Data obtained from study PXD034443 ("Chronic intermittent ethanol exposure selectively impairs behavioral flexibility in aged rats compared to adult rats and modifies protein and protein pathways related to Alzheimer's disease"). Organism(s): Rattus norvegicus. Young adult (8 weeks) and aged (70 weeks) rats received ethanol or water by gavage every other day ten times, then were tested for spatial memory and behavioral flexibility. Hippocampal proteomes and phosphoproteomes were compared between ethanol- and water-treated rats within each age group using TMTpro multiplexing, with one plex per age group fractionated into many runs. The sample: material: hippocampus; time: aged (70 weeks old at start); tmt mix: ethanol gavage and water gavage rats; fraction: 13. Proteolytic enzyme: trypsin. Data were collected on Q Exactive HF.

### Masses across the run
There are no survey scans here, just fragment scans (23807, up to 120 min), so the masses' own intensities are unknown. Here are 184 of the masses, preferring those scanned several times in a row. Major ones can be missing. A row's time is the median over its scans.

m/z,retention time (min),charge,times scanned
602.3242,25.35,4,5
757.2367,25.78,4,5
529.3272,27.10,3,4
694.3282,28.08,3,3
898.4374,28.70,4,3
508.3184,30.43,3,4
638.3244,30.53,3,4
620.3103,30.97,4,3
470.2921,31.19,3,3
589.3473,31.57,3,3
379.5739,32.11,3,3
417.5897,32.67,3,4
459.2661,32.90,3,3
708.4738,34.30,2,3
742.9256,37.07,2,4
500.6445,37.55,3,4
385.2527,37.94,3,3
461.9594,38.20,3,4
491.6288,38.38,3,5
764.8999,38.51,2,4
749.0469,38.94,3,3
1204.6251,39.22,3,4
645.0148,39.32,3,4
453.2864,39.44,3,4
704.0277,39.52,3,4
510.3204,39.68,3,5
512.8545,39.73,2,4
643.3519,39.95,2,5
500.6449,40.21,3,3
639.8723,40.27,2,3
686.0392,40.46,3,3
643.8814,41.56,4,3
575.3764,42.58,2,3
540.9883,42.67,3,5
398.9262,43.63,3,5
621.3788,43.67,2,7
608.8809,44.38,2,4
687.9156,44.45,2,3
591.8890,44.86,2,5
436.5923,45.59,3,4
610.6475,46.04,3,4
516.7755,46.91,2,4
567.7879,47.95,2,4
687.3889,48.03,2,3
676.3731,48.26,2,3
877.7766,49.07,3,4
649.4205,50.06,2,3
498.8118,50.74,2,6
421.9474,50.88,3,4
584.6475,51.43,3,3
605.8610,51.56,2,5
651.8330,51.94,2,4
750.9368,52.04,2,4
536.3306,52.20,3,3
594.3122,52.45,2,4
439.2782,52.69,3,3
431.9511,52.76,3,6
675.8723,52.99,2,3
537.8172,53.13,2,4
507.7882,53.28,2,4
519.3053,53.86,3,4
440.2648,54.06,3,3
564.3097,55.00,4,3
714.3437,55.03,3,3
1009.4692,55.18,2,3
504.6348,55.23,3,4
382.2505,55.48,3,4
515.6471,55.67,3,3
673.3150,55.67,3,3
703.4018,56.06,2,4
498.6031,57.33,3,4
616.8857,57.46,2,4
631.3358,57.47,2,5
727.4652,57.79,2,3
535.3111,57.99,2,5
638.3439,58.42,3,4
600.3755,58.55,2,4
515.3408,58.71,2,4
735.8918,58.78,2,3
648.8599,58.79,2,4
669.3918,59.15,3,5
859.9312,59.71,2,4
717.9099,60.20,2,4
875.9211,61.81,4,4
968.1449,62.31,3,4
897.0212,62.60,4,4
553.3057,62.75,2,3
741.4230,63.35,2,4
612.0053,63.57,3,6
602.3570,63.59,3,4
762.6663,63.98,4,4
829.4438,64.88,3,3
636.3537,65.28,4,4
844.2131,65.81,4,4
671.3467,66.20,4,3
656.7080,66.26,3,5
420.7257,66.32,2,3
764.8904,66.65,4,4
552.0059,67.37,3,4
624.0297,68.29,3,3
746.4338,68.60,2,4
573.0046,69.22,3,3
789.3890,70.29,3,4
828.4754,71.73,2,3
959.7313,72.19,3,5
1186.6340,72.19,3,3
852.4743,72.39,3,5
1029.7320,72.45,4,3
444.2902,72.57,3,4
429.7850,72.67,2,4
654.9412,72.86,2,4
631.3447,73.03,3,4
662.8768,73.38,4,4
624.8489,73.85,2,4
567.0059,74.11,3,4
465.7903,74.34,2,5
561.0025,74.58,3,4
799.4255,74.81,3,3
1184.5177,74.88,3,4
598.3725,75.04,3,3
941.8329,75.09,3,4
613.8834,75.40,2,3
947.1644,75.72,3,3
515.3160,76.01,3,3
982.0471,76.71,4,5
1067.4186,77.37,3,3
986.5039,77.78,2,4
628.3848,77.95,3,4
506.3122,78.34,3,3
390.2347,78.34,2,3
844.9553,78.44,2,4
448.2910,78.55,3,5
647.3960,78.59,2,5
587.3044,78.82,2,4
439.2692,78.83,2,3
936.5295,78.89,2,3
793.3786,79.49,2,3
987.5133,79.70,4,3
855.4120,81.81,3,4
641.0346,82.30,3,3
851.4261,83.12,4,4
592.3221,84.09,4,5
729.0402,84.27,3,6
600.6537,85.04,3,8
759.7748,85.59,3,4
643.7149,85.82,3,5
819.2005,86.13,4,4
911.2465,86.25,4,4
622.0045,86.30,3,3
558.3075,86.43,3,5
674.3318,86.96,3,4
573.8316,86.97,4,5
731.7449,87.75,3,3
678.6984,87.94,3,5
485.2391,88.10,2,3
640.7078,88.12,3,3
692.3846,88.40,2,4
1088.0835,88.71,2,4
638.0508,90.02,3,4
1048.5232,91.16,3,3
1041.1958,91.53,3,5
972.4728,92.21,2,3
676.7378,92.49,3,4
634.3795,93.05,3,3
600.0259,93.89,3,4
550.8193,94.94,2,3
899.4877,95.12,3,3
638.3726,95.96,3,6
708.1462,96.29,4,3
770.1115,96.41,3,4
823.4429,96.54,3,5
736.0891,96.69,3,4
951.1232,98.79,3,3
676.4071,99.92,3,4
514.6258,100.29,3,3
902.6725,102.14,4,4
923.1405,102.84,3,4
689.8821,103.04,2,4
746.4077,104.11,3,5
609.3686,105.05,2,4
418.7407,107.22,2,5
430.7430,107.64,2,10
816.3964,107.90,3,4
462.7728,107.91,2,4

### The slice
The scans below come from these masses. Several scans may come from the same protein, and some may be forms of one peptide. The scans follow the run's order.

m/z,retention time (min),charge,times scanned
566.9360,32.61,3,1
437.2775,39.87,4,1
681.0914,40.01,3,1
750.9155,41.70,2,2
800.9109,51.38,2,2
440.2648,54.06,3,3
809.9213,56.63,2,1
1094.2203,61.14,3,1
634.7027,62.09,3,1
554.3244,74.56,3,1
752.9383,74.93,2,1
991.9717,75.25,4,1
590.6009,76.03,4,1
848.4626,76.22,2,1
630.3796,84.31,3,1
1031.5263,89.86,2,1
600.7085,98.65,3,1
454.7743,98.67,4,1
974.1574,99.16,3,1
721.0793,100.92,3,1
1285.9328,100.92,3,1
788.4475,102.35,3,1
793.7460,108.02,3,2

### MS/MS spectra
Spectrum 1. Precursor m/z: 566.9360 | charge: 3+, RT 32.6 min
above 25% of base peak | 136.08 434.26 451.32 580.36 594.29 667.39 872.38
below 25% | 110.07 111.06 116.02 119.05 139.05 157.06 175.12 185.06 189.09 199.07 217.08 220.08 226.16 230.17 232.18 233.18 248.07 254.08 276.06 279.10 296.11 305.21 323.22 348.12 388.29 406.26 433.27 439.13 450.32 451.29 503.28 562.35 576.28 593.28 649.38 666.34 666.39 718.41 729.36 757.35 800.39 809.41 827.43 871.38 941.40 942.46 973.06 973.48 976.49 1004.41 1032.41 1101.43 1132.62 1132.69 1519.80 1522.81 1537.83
Peptide matches: {"(+304.21)-EC(+57.02)YDC(+57.02)SEK(+304.21)": "secure"}
Ion assignments: 594.29 b2, 136.08 immonium Y, 451.32 y1, 872.38 b4, 434.26 b1, 667.39 y3, 580.36 y2, 757.35 b3, 562.35 y2-H2O, 305.21 whole tag, 729.36 a3, 827.43 y4, 279.10 int(YD), 439.13 int(C(+57.02)YD), 649.38 y3-H2O, 576.28 b2-H2O, 189.09 int(SE-CO), 406.26 a1, 1032.41 b5, 1004.41 a5, 220.08 int(C(+57.02)S-CO), 217.08 int(SE), 809.41 y4-H2O, 1101.43 b6-H2O, 248.07 int(C(+57.02)S), 276.06 int(DC(+57.02)), 199.07 int(SE-H2O), 226.16 y1^2+

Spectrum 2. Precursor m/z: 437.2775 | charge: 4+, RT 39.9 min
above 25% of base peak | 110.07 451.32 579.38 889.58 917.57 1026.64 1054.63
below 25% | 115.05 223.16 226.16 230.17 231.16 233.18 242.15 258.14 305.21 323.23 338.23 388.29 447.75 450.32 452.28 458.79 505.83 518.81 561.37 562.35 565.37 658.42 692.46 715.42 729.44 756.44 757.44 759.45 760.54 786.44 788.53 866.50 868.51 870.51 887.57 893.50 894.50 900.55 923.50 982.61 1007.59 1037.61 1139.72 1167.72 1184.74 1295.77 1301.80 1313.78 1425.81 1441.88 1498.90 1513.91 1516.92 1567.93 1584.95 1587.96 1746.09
Peptide matches: {"(+304.21)-RLTLEHIQK(+304.21)": "secure"}
Ion assignments: 917.57 b5, 1054.63 b6, 110.07 immonium H, 1026.64 a6, 451.32 y1, 889.58 a5, 579.38 y2, 562.35 y2-NH3, 1167.72 b7, 1746.09 prec, 305.21 whole tag, 561.37 y2-H2O, 760.54 a4, 788.53 b4, 1295.77 b8, 1139.72 a7, 692.46 y3, 1037.61 b6-NH3, 900.55 b5-NH3, 518.81 b6-H2O^2+, 231.16 b1^2+, 242.15 int(IQ), 226.16 y1^2+, 338.23 b3^2+, 658.42 b3-NH3

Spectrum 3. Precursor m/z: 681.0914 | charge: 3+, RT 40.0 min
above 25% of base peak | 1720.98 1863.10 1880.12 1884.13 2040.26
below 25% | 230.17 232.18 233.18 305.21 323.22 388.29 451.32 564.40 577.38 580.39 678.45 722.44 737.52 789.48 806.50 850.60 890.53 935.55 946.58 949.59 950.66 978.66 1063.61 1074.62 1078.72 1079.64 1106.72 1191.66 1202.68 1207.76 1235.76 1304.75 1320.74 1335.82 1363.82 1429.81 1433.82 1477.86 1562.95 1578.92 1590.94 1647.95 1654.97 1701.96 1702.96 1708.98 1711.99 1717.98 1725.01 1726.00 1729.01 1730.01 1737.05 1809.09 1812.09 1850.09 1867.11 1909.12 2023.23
Peptide matches: {"(+304.21)-K(+304.21)LQQEQNLK(+304.21)": "secure"}
Ion assignments: 1477.86 b7, 451.32 y1, 1235.76 b5, 978.66 b3, 1106.72 b4, 1363.82 b6, 737.52 b1, 678.45 y3, 1590.94 b8, 806.50 y4, 564.40 y2, 935.55 y5, 1304.75 y8, 850.60 b2, 1063.61 y6, 305.21 whole tag, 1191.66 y7, 1335.82 a6, 1078.72 a4, 789.48 y4-NH3, 950.66 a3, 1207.76 a5, 1562.95 a8

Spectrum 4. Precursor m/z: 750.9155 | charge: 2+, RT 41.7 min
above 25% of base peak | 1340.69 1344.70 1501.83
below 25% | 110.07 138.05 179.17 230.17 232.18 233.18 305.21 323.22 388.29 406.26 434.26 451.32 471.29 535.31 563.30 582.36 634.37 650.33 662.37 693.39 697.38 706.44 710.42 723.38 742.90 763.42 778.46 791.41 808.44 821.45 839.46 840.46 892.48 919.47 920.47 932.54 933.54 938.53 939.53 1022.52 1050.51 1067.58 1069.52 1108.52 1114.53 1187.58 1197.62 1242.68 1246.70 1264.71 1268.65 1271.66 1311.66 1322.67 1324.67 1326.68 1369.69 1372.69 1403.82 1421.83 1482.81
Peptide matches: {"(+304.21)-EEVEQMK(+304.21)": "secure"}
Ion assignments: 791.41 b4, 451.32 y1, 563.30 b2, 662.37 b3, 434.26 b1, 1050.51 b6, 582.36 y2, 305.21 whole tag, 919.47 b5, 710.42 y3, 1067.58 y6, 839.46 y4, 634.37 a3, 693.39 y3-NH3, 535.31 a2, 938.53 y5, 406.26 a1, 763.42 a4, 821.45 y4-H2O, 1022.52 a6

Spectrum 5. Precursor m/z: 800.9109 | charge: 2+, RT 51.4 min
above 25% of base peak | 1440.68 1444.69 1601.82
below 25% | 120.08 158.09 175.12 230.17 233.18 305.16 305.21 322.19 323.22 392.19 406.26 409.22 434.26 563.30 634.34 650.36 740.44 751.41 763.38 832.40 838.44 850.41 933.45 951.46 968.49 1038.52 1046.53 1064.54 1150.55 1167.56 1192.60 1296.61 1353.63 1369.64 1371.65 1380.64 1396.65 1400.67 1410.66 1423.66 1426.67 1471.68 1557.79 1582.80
Peptide matches: {"(+304.21)-EEAESTLQSFR": "secure"}
Ion assignments: 1167.56 y10, 1038.52 y9, 838.44 y7, 175.12 y1, 763.38 b4, 951.46 b6, 434.26 b1, 933.45 b6-H2O, 563.30 b2, 1064.54 b7, 634.34 b3, 850.41 b5, 1192.60 b8, 1046.53 b7-H2O, 305.21 whole tag, 832.40 b5-H2O, 120.08 immonium F, 158.09 y1-NH3, 650.36 y5, 409.22 y3, 751.41 y6, 305.16 y2-NH3, 322.19 y2, 392.19 y3-NH3, 406.26 a1

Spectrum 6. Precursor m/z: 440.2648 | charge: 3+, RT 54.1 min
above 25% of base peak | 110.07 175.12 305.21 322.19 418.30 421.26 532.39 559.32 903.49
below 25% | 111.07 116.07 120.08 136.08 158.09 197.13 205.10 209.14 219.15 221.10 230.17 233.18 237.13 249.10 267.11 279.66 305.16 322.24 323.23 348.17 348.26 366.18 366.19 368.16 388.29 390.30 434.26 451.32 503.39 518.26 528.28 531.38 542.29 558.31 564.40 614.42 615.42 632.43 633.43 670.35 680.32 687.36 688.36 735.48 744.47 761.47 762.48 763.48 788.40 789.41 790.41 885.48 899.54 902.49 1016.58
Peptide matches: {"(+304.21)-LLTEHVFR": "secure"}
Ion assignments: 418.30 b1, 110.07 immonium H, 421.26 y3, 322.19 y2, 305.21 whole tag, 175.12 y1, 120.08 immonium F, 390.30 a1, 531.38 b2, 434.26 prec-H2O^3+, 558.31 y4, 305.16 y2-NH3, 279.66 y4^2+, 209.14 int(HV-CO), 237.13 int(HV), 267.11 int(EH), 368.16 int(TEH), 249.10 int(EH-H2O), 632.43 b3, 158.09 y1-NH3, 761.47 b4, 687.36 y5, 503.39 a2, 366.18 int(EHV), 614.42 b3-H2O, 788.40 y6, 348.17 int(EHV-H2O)

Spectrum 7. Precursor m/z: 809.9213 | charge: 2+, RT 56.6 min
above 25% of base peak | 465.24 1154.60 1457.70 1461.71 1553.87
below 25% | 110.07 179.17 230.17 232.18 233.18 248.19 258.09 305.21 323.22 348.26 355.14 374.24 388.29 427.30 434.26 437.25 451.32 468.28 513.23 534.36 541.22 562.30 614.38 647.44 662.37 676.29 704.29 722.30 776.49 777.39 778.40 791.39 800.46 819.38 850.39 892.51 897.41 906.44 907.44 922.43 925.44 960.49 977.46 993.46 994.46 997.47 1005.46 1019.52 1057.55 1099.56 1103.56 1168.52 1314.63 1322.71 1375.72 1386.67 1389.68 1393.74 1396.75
Peptide matches: {"(+304.21)-C(+57.02)PPC(+57.02)WYK(+304.21)": "secure"}
Ion assignments: 1154.60 y6, 465.24 b1, 1057.55 y5, 451.32 y1, 437.25 a1, 614.38 y2, 800.46 y3, 305.21 whole tag, 960.49 y4, 704.29 int(PPC(+57.02)WY), 819.38 b4, 541.22 int(PPC(+57.02)W), 1005.46 b5, 355.14 int(PPC(+57.02)), 977.46 a5, 1168.52 b6, 258.09 int(PC(+57.02)), 562.30 b2, 791.39 a4
Looks chimeric with: (+304.21)-ELDDELM(+15.99)K(+304.21), 2+, precursor 808.94. Ions: 662.37 b3, 777.39 b4, 906.44 b5, 1019.52 b6

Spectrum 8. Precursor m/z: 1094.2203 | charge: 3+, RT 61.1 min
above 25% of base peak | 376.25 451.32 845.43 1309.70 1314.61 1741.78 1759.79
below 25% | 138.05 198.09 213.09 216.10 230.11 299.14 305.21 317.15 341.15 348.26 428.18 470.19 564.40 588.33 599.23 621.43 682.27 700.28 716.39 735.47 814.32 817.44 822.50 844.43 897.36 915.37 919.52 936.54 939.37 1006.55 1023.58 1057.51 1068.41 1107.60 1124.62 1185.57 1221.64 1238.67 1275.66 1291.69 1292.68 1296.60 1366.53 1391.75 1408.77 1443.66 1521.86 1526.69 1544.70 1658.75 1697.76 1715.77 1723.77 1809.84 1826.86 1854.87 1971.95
Peptide matches: {"(+304.21)-APDQEPDQEETNTLVANTSNSNGLK(+304.21)": "secure"}
Ion assignments: 845.43 b5, 376.25 b1, 1741.78 b13-H2O, 451.32 y1, 1309.70 y10, 1759.79 b13, 1314.61 b9, 1443.66 b10, 621.43 y3, 1023.58 y7, 1238.67 y9, 1185.57 b8, 1057.51 b7, 822.50 y5, 716.39 b4, 1292.68 y10-NH3, 588.33 b3, 1408.77 y11, 735.47 y4, 1124.62 y8, 936.54 y6, 1544.70 b11, 470.19 int(PDQE), 216.10 int(TN), 599.23 int(PDQEE), 1221.64 y9-NH3, 341.15 int(PDQ), 1391.75 y11-NH3, 564.40 y2, 817.44 a5, 299.14 int(TNT-H2O), 1526.69 b11-H2O, 305.21 whole tag, 682.27 int(PDQEPD), 317.15 int(TNT), 1006.55 y7-NH3, 1296.60 b9-H2O, 1291.69 y10-H2O, 1658.75 b12, 1854.87 b14-H2O, 700.28 int(PDQEET), 1521.86 y12, 348.26 a1, 1107.60 y8-NH3, 213.09 int(PD), 198.09 int(TN-H2O), 1971.95 b15

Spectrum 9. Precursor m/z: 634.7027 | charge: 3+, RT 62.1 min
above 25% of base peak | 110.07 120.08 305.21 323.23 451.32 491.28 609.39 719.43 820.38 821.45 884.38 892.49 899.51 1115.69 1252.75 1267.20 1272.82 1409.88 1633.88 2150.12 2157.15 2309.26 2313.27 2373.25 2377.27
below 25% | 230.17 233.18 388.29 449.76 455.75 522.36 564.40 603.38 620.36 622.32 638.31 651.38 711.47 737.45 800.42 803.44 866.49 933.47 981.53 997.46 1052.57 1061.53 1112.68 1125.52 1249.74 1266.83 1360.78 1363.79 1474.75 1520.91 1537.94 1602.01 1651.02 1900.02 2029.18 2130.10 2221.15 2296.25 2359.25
Peptide matches: {"(+304.21)-QAFSTAAALQSAK(+304.21)": "secure"}
Ion assignments: 451.32 y1, 892.49 b6-H2O, 120.08 immonium F, 609.39 y3, 305.21 whole tag, 821.45 b5-H2O, 1052.57 b8, 522.36 y2, 737.45 y4, 981.53 b7, 651.38 b3

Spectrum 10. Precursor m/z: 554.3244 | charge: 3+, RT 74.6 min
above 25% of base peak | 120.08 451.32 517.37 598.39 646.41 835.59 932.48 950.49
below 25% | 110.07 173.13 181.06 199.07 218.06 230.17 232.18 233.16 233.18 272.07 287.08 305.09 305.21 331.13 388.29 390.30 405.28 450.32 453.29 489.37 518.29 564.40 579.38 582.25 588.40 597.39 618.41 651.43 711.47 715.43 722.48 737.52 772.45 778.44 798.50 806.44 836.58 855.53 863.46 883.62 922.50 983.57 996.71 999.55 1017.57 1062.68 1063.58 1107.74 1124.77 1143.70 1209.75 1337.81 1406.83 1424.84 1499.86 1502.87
Peptide matches: {"(+304.21)-LVEC(+57.02)GSLFK(+304.21)": "secure"}
Ion assignments: 598.39 y2, 451.32 y1, 646.41 b3, 120.08 immonium F, 517.37 b2, 932.48 b6-H2O, 950.49 b6, 863.46 b5, 806.44 b4, 305.21 whole tag, 711.47 y3, 287.08 int(C(+57.02)GS-H2O), 922.50 a6, 390.30 a1, 618.41 a3, 778.44 a4, 855.53 y5, 798.50 y4, 305.09 int(C(+57.02)GS), 489.37 a2, 218.06 int(C(+57.02)G), 1063.58 b7

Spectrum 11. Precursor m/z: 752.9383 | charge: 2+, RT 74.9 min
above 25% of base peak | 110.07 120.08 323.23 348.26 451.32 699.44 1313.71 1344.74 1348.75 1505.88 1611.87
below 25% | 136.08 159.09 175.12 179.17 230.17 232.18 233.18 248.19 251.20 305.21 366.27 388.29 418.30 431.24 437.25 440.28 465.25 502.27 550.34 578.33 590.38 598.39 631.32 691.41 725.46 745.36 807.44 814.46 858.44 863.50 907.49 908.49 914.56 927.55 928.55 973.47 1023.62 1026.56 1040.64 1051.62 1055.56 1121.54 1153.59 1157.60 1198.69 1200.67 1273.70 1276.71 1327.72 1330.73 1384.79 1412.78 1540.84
Peptide matches: {"(+304.21)-C(+57.02)LLDTFK(+304.21)": "secure"}
Ion assignments: 451.32 y1, 699.44 y3, 120.08 immonium F, 305.21 whole tag, 465.25 b1, 814.46 y4, 578.33 b2, 691.41 b3, 598.39 y2, 1040.64 y6, 908.49 b5 M+1, 907.49 b5, 437.25 a1, 550.34 a2, 927.55 y5

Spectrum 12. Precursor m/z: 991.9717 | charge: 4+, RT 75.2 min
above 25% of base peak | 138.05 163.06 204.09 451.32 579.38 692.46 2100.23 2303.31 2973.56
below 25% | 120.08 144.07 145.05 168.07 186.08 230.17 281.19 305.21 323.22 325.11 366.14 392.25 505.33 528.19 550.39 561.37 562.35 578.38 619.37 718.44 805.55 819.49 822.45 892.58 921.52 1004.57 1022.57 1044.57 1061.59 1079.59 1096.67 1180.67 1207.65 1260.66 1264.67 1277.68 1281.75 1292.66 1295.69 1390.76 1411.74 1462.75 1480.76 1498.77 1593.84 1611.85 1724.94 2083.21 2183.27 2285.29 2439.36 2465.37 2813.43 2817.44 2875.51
Peptide matches: {"(+304.21)-SIN(+1864.63)VTGQGFSLIQK(+304.21)": "probable"}
Ion assignments: 2303.31 Y1, 204.09 oxonium HexNAc, 579.38 y2, 138.05 oxonium HexNAc fragment, 451.32 y1, 692.46 y3, 2100.23 Y0, 168.07 oxonium HexNAc-2H2O, 186.08 oxonium HexNAc-H2O, 562.35 y2-NH3, 366.14 oxonium HexHexNAc, 892.58 y5, 1061.59 b8, 718.44 b4, 805.55 y4, 1004.57 b7, 819.49 b5, 1277.68 b10-H2O, 1096.67 y7, 1295.69 b10, 1390.76 b11-H2O, 120.08 immonium F, 144.07 oxonium HexNAc fragment, 1044.57 b8-NH3, 1281.75 y9, 505.33 b2, 619.37 b3, 561.37 y2-H2O, 392.25 b1, 305.21 whole tag, 528.19 oxonium Hex2HexNAc

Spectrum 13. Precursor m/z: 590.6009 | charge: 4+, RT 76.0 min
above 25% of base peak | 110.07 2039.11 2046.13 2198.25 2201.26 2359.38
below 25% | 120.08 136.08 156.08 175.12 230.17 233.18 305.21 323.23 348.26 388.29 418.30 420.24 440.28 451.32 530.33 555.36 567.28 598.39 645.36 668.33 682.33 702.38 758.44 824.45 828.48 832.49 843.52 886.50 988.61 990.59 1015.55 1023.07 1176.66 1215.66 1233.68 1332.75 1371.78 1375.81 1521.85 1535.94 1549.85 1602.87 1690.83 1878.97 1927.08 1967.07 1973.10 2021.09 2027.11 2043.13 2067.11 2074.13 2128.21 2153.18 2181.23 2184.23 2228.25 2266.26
Peptide matches: no reliable match

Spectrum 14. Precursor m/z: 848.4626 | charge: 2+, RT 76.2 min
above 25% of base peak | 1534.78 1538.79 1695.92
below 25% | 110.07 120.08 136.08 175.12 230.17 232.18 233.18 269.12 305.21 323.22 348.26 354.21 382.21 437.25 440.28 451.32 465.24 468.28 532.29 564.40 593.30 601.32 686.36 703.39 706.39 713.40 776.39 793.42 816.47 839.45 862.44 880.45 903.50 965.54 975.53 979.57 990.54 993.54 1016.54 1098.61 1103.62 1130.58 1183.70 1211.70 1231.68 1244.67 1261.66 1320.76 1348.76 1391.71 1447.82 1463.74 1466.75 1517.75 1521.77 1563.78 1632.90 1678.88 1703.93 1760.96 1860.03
Peptide matches: {"(+304.21)-C(+57.02)QLSSLPGNIFR": "secure"}
Ion assignments: 1695.92 prec, 703.39 y6, 990.54 y9, 993.54 b6, 1231.68 y11, 175.12 y1, 1103.62 y10, 880.45 b5, 305.21 whole tag, 686.36 y6-NH3, 593.30 b2, 465.24 b1, 975.53 b6-H2O, 903.50 y8, 706.39 b3, 793.42 b4, 862.44 b5-H2O, 269.12 int(PGN), 120.08 immonium F, 776.39 b4-NH3, 816.47 y7, 965.54 a6, 1130.58 b8-NH3, 1261.66 b9, 382.21 int(LPGN), 437.25 a1, 532.29 y4-NH3, 839.45 prec-H2O^2+

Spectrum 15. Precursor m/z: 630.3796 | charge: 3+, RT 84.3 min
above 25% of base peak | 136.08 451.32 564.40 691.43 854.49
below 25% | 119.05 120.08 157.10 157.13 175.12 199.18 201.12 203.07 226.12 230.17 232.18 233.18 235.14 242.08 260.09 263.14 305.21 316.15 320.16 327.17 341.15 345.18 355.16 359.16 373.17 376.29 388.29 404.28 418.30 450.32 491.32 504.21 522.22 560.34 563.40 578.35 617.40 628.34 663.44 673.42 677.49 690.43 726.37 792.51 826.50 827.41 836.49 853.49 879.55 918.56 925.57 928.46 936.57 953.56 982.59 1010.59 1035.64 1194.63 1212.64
Peptide matches: {"(+304.21)-VSSLYVGSDLLK(+304.21)": "secure"}
Ion assignments: 854.49 b5, 691.43 b4, 451.32 y1, 136.08 immonium Y, 564.40 y2, 578.35 b3, 1212.64 b9, 953.56 b6, 677.49 y3, 673.42 b4-H2O, 936.57 y6, 826.50 a5, 663.44 a4, 404.28 b1, 560.34 b3-H2O, 359.16 int(VGSD), 792.51 y4, 1010.59 b7, 242.08 int(GSD-H2O), 260.09 int(GSD), 305.21 whole tag, 879.55 y5, 235.14 int(YV-CO), 491.32 b2, 157.10 int(VG), 918.56 y6-H2O, 263.14 int(YV), 201.12 int(SL), 982.59 a7, 1194.63 b9-H2O, 373.17 int(GSDL), 1035.64 y7, 320.16 int(YVG), 376.29 a1, 203.07 int(SD), 316.15 int(SDL), 925.57 a6, 836.49 b5-H2O

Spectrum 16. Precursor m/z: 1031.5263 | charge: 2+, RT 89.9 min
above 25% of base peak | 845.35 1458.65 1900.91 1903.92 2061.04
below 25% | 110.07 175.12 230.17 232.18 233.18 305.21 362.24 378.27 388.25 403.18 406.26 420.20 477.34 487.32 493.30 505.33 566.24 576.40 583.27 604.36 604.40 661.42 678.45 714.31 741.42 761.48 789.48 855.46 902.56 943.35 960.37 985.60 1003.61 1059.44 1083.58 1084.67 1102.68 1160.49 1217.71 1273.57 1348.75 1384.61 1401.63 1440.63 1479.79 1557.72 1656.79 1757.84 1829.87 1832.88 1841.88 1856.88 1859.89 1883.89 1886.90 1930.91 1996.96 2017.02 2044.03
Peptide matches: {"(+304.21)-TVVGQITVDMMYGGMR": "secure"}
Ion assignments: 845.35 y7, 1458.65 y13, 1557.72 y14, 406.26 b1, 505.33 b2, 604.40 b3, 1160.49 y10, 789.48 b5, 1656.79 y15, 1273.57 y11, 1217.71 b9, 902.56 b6, 960.37 y8, 175.12 y1, 1003.61 b7, 1401.63 y12, 661.42 b4, 1059.44 y9, 305.21 whole tag, 477.34 a2, 1084.67 b8-H2O, 583.27 y5, 420.20 y4, 714.31 y6, 487.32 b2-H2O, 576.40 a3, 378.27 a1, 761.48 a5, 566.24 y5-NH3, 1348.75 b10, 943.35 y8-NH3, 403.18 y4-NH3, 1384.61 y12-NH3, 1479.79 b11, 1102.68 b8, 985.60 b7-H2O

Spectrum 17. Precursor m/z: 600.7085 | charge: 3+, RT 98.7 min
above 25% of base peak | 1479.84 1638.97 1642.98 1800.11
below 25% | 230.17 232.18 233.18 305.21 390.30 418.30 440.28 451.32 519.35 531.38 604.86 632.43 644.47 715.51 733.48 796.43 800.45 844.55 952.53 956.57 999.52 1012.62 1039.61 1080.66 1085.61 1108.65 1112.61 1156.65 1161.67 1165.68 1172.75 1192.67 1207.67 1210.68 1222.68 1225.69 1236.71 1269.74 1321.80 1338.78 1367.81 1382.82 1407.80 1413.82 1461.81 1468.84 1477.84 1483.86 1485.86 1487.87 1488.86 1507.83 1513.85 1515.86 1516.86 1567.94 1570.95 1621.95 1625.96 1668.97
Peptide matches: {"(+304.21)-ILLAELEQLK(+304.21) plus a sodium ion in place of a proton (+21.982 Da), site not determined": "uncertain"}
Ion assignments: 1800.11 prec, 1382.82 y9, 956.57 y5, 418.30 b1, 1269.74 y8, 1156.65 y7, 305.21 whole tag, 451.32 y1, 531.38 b2, 844.55 b5, 1236.71 b8, 644.47 b3, 390.30 a1, 1108.65 b7, 715.51 b4, 1080.66 a7, 1085.61 y6

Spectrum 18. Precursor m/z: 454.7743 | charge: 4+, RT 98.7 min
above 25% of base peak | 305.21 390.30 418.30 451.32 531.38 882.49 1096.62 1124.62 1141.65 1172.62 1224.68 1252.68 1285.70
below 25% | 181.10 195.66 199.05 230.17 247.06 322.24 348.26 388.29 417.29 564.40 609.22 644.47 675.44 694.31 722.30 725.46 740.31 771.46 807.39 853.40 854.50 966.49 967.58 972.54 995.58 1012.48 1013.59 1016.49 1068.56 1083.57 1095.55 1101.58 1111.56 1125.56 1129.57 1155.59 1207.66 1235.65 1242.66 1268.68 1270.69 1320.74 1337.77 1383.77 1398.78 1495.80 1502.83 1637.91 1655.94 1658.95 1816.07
Peptide matches: {"(+304.21)-ILLAELEQLK(+304.21) + a calcium ion in place of two protons (+37.947 Da) (site open)": "probable"}
Ion assignments: 418.30 b1, 451.32 y1, 1172.62 y7, 531.38 b2, 1224.68 a8, 1285.70 y8, 1124.62 b7, 1252.68 b8, 305.21 whole tag, 1096.62 a7, 390.30 a1, 564.40 y2, 1398.78 y9, 972.54 y5, 1101.58 y6, 1816.07 prec, 644.47 b3, 675.44 y3-NH3, 1083.57 y6-H2O, 1235.65 b8-NH3, 1268.68 y8-NH3, 1155.59 y7-NH3

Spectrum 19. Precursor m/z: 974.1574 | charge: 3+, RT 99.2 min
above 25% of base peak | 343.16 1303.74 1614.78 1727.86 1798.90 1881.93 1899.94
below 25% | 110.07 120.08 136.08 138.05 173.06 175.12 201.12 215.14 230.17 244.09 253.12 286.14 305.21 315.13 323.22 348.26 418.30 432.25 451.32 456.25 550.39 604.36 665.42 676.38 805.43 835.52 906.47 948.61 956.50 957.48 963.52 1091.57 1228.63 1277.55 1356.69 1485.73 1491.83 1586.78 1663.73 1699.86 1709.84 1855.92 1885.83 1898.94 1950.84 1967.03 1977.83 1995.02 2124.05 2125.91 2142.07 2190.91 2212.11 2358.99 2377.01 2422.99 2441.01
Peptide matches: {"(+304.21)-LADVMEQHQEELATIEALDAGAVY": "secure"}
Ion assignments: 1881.93 b14-H2O, 1798.90 b13, 1614.78 b11, 1727.86 b12, 1899.94 b14, 1995.02 b15-H2O, 1485.73 b10, 2142.07 b16, 1356.69 b9, 286.14 int(ADV), 1091.57 b7, 1228.63 b8, 136.08 immonium Y, 963.52 b6, 1699.86 a12, 2124.05 b16-H2O, 305.21 whole tag, 110.07 immonium H, 418.30 b1, 604.36 b3, 1586.78 a11, 315.13 int(DAGA), 244.09 int(DAG), 1709.84 b12-H2O, 215.14 int(TI)

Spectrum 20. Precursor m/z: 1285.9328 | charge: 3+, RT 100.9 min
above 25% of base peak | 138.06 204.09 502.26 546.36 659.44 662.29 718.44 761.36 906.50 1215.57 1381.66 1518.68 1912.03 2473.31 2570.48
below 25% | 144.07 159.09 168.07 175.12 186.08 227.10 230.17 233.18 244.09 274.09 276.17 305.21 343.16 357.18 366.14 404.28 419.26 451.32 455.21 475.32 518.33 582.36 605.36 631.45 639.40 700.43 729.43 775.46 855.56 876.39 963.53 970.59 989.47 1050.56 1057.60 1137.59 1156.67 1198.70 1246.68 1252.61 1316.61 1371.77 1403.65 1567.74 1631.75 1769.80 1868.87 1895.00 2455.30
Peptide matches: {"(+304.21)-NVSIGMGSSDEWSDVQDIIDSTPELDVC(+57.02)PETR": "secure"}
Ion assignments: 1215.57 y10, 1518.68 y13, 718.44 b4, 1381.66 b11, 906.50 b6, 662.29 y5, 502.26 y4, 761.36 y6, 876.39 y7, 1403.65 y12, 605.36 b3, 1631.75 y14, 1567.74 b12, 159.09 immonium W, 775.46 b5, 1316.61 y11, 1050.56 b8, 518.33 b2, 963.53 b7, 276.17 y2, 1252.61 b10, 989.47 y8, 305.21 whole tag, 455.21 int(PELD), 244.09 int(QD), 419.26 b1, 175.12 y1, 1137.59 b9, 227.10 int(PE), 700.43 b4-H2O, 343.16 int(DVQ), 1868.87 b15, 357.18 int(QDI), 1769.80 b14

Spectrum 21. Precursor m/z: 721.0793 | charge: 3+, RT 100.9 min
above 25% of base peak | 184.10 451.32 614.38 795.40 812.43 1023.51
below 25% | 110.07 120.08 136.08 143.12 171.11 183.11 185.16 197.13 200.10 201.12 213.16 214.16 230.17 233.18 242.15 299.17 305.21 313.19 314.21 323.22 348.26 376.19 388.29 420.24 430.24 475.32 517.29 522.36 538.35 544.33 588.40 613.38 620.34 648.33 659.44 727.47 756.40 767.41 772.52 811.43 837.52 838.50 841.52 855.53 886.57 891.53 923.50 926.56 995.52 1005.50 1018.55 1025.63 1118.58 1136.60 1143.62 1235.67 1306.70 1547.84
Peptide matches: {"(+304.21)-DPMFK(+100.02)LVAQLYK(+304.21)": "probable"}
Ion assignments: 1023.51 b5, 614.38 y2, 795.40 b4, 451.32 y1, 1136.60 b6, 727.47 y3, 420.24 b1, 648.33 b3, 926.56 y5, 120.08 immonium F, 136.08 immonium Y, 855.53 y4, 1005.50 b5-H2O, 838.50 y4-NH3, 1235.67 b7, 200.10 int(AQ), 767.41 a4, 1025.63 y6, 305.21 whole tag, 837.52 y4-H2O, 1306.70 b8, 1118.58 b6-H2O, 995.52 a5, 171.11 int(VA), 376.19 int(FK(+100.02)), 213.16 int(LV), 620.34 a3, 242.15 int(QL), 299.17 int(VAQ), 185.16 int(LV-CO), 517.29 b2, 1547.84 b10, 313.19 int(AQL), 214.16 int(QL-CO), 143.12 int(VA-CO)

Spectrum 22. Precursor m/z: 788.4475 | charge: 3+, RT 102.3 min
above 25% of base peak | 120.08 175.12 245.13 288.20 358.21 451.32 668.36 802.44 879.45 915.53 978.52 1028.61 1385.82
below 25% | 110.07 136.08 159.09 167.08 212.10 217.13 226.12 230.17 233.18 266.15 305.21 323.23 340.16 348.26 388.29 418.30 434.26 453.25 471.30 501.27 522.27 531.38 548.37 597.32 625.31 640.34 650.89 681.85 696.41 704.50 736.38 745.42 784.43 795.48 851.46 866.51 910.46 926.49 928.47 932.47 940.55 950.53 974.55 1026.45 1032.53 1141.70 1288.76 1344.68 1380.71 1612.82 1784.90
Peptide matches: {"(+304.21)-EYAPNVPFLLIGTQIDLR": "secure"}
Ion assignments: 978.52 b6, 668.36 b3, 879.45 b5, 802.44 y7, 915.53 y8, 1385.82 y12, 288.20 y2, 245.13 int(PF), 120.08 immonium F, 1028.61 y9, 358.21 int(PFL), 175.12 y1, 217.13 int(PF-CO), 597.32 b2, 212.10 int(PN), 434.26 b1, 950.53 a6, 136.08 immonium Y, 1141.70 y10, 745.42 y6, 305.21 whole tag, 471.30 int(PFLL), 1288.76 y11, 784.43 y7-H2O, 851.46 a5

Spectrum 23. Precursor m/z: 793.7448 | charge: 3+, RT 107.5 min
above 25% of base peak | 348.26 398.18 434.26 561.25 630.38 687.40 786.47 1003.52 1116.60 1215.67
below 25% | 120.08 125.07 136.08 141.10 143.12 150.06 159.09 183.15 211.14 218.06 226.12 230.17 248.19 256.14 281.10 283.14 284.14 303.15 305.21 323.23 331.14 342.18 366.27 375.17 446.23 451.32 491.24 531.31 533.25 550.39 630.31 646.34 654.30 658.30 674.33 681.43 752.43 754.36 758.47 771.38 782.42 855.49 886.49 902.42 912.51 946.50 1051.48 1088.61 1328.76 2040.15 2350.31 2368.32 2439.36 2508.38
Peptide matches: {"(+304.21)-EPVGVC(+57.02)GIVIPWNYPLMM": "secure"}
Ion assignments: 1003.52 b7, 786.47 b5, 687.40 b4, 398.18 int(PWN), 630.38 b3, 1116.60 b8, 434.26 b1, 561.25 int(PWNY), 1215.67 b9, 284.14 int(PW), 1328.76 b10, 281.10 y2, 211.14 int(IP), 946.50 b6, 183.15 int(IP-CO), 136.08 immonium Y, 491.24 y4, 256.14 int(PW-CO), 218.06 int(C(+57.02)G), 758.47 a5, 150.06 y1, 331.14 int(C(+57.02)GI), 771.38 int(PWNYPL), 342.18 int(PLM), 531.31 b2, 305.21 whole tag, 1088.61 a8, 1051.48 y8, 654.30 y5, 658.30 int(PWNYP), 375.17 int(NYP), 159.09 immonium W

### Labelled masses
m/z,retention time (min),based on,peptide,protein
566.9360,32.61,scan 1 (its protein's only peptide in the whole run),(+304.21)-EC(+57.02)YDC(+57.02)SEK(+304.21),Pikfyve (rests on one peptide)
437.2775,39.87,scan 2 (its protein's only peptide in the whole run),(+304.21)-RLTLEHIQK(+304.21),Brsk2 (rests on one peptide)
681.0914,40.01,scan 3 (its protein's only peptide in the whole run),(+304.21)-K(+304.21)LQQEQNLK(+304.21),Ccdc177 (rests on one peptide)
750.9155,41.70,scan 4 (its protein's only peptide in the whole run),(+304.21)-EEVEQMK(+304.21),Hspbp1 (rests on one peptide)
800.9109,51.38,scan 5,(+304.21)-EEAESTLQSFR,Vim
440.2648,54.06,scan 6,(+304.21)-LLTEHVFR,Rtn4rl2
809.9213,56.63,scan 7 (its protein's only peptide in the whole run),(+304.21)-C(+57.02)PPC(+57.02)WYK(+304.21),Scn1a (or a close relative) (rests on one peptide)
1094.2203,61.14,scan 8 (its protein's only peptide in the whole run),(+304.21)-APDQEPDQEETNTLVANTSNSNGLK(+304.21),Slc30a1 (rests on one peptide)
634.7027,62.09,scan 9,(+304.21)-QAFSTAAALQSAK(+304.21),Tbc1d4
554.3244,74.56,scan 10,(+304.21)-LVEC(+57.02)GSLFK(+304.21),Plxnb2
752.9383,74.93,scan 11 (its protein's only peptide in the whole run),(+304.21)-C(+57.02)LLDTFK(+304.21),Ilkap (rests on one peptide)
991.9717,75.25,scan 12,(+304.21)-SIN(+1864.63)VTGQGFSLIQK(+304.21),Plxnb2
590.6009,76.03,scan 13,unknown,-
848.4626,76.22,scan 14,(+304.21)-C(+57.02)QLSSLPGNIFR,Rtn4rl2
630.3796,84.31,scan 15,(+304.21)-VSSLYVGSDLLK(+304.21),Plxnb2
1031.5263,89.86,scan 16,(+304.21)-TVVGQITVDMMYGGMR,Cs
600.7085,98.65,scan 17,"(+304.21)-ILLAELEQLK(+304.21) plus a sodium ion in place of a proton (+21.982 Da), site not determined (only a guess)","Vim, if the peptide is right"
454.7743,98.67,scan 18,"(+304.21)-ILLAELEQLK(+304.21) plus a calcium ion in place of two protons (+37.947 Da), site not determined",Vim
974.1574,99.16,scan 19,(+304.21)-LADVMEQHQEELATIEALDAGAVY,Aldh1l1
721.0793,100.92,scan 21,(+304.21)-DPMFK(+100.02)LVAQLYK(+304.21),Cs
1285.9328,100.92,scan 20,(+304.21)-NVSIGMGSSDEWSDVQDIIDSTPELDVC(+57.02)PETR,Mapk8ip3
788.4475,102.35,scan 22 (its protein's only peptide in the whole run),(+304.21)-EYAPNVPFLLIGTQIDLR,Rhoq (rests on one peptide)
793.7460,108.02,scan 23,(+304.21)-EPVGVC(+57.02)GIVIPWNYPLMM,Aldh1l1

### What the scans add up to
- Scans 5 and 18: 2 peptides of Vimentin (Vim, P31000). These scans cover residues 130-139 and 197-207 of its 466 residues. Scan 17 may belong here too.
- Scans 6 and 14: 2 peptides of Reticulon-4 receptor-like 2 (Rtn4rl2, Q80WD1). These scans cover residues 141-152 and 193-200 of its 420 residues.
- Scans 10, 12 and 15: 3 peptides of Plexin-B2 (Plxnb2, A6K7K6). These scans cover residues 109-117, 699-710 and 1003-1016 of its 1841 residues.
- Scans 16 and 21: 2 peptides of Citrate synthase, mitochondrial (Cs, Q8VHF5). These scans cover residues 58-73 and 371-382 of its 466 residues.
- Scans 19 and 23: 2 peptides of Cytosolic 10-formyltetrahydrofolate dehydrogenase (Aldh1l1, P28037). These scans cover residues 492-515 and 562-579 of its 902 residues.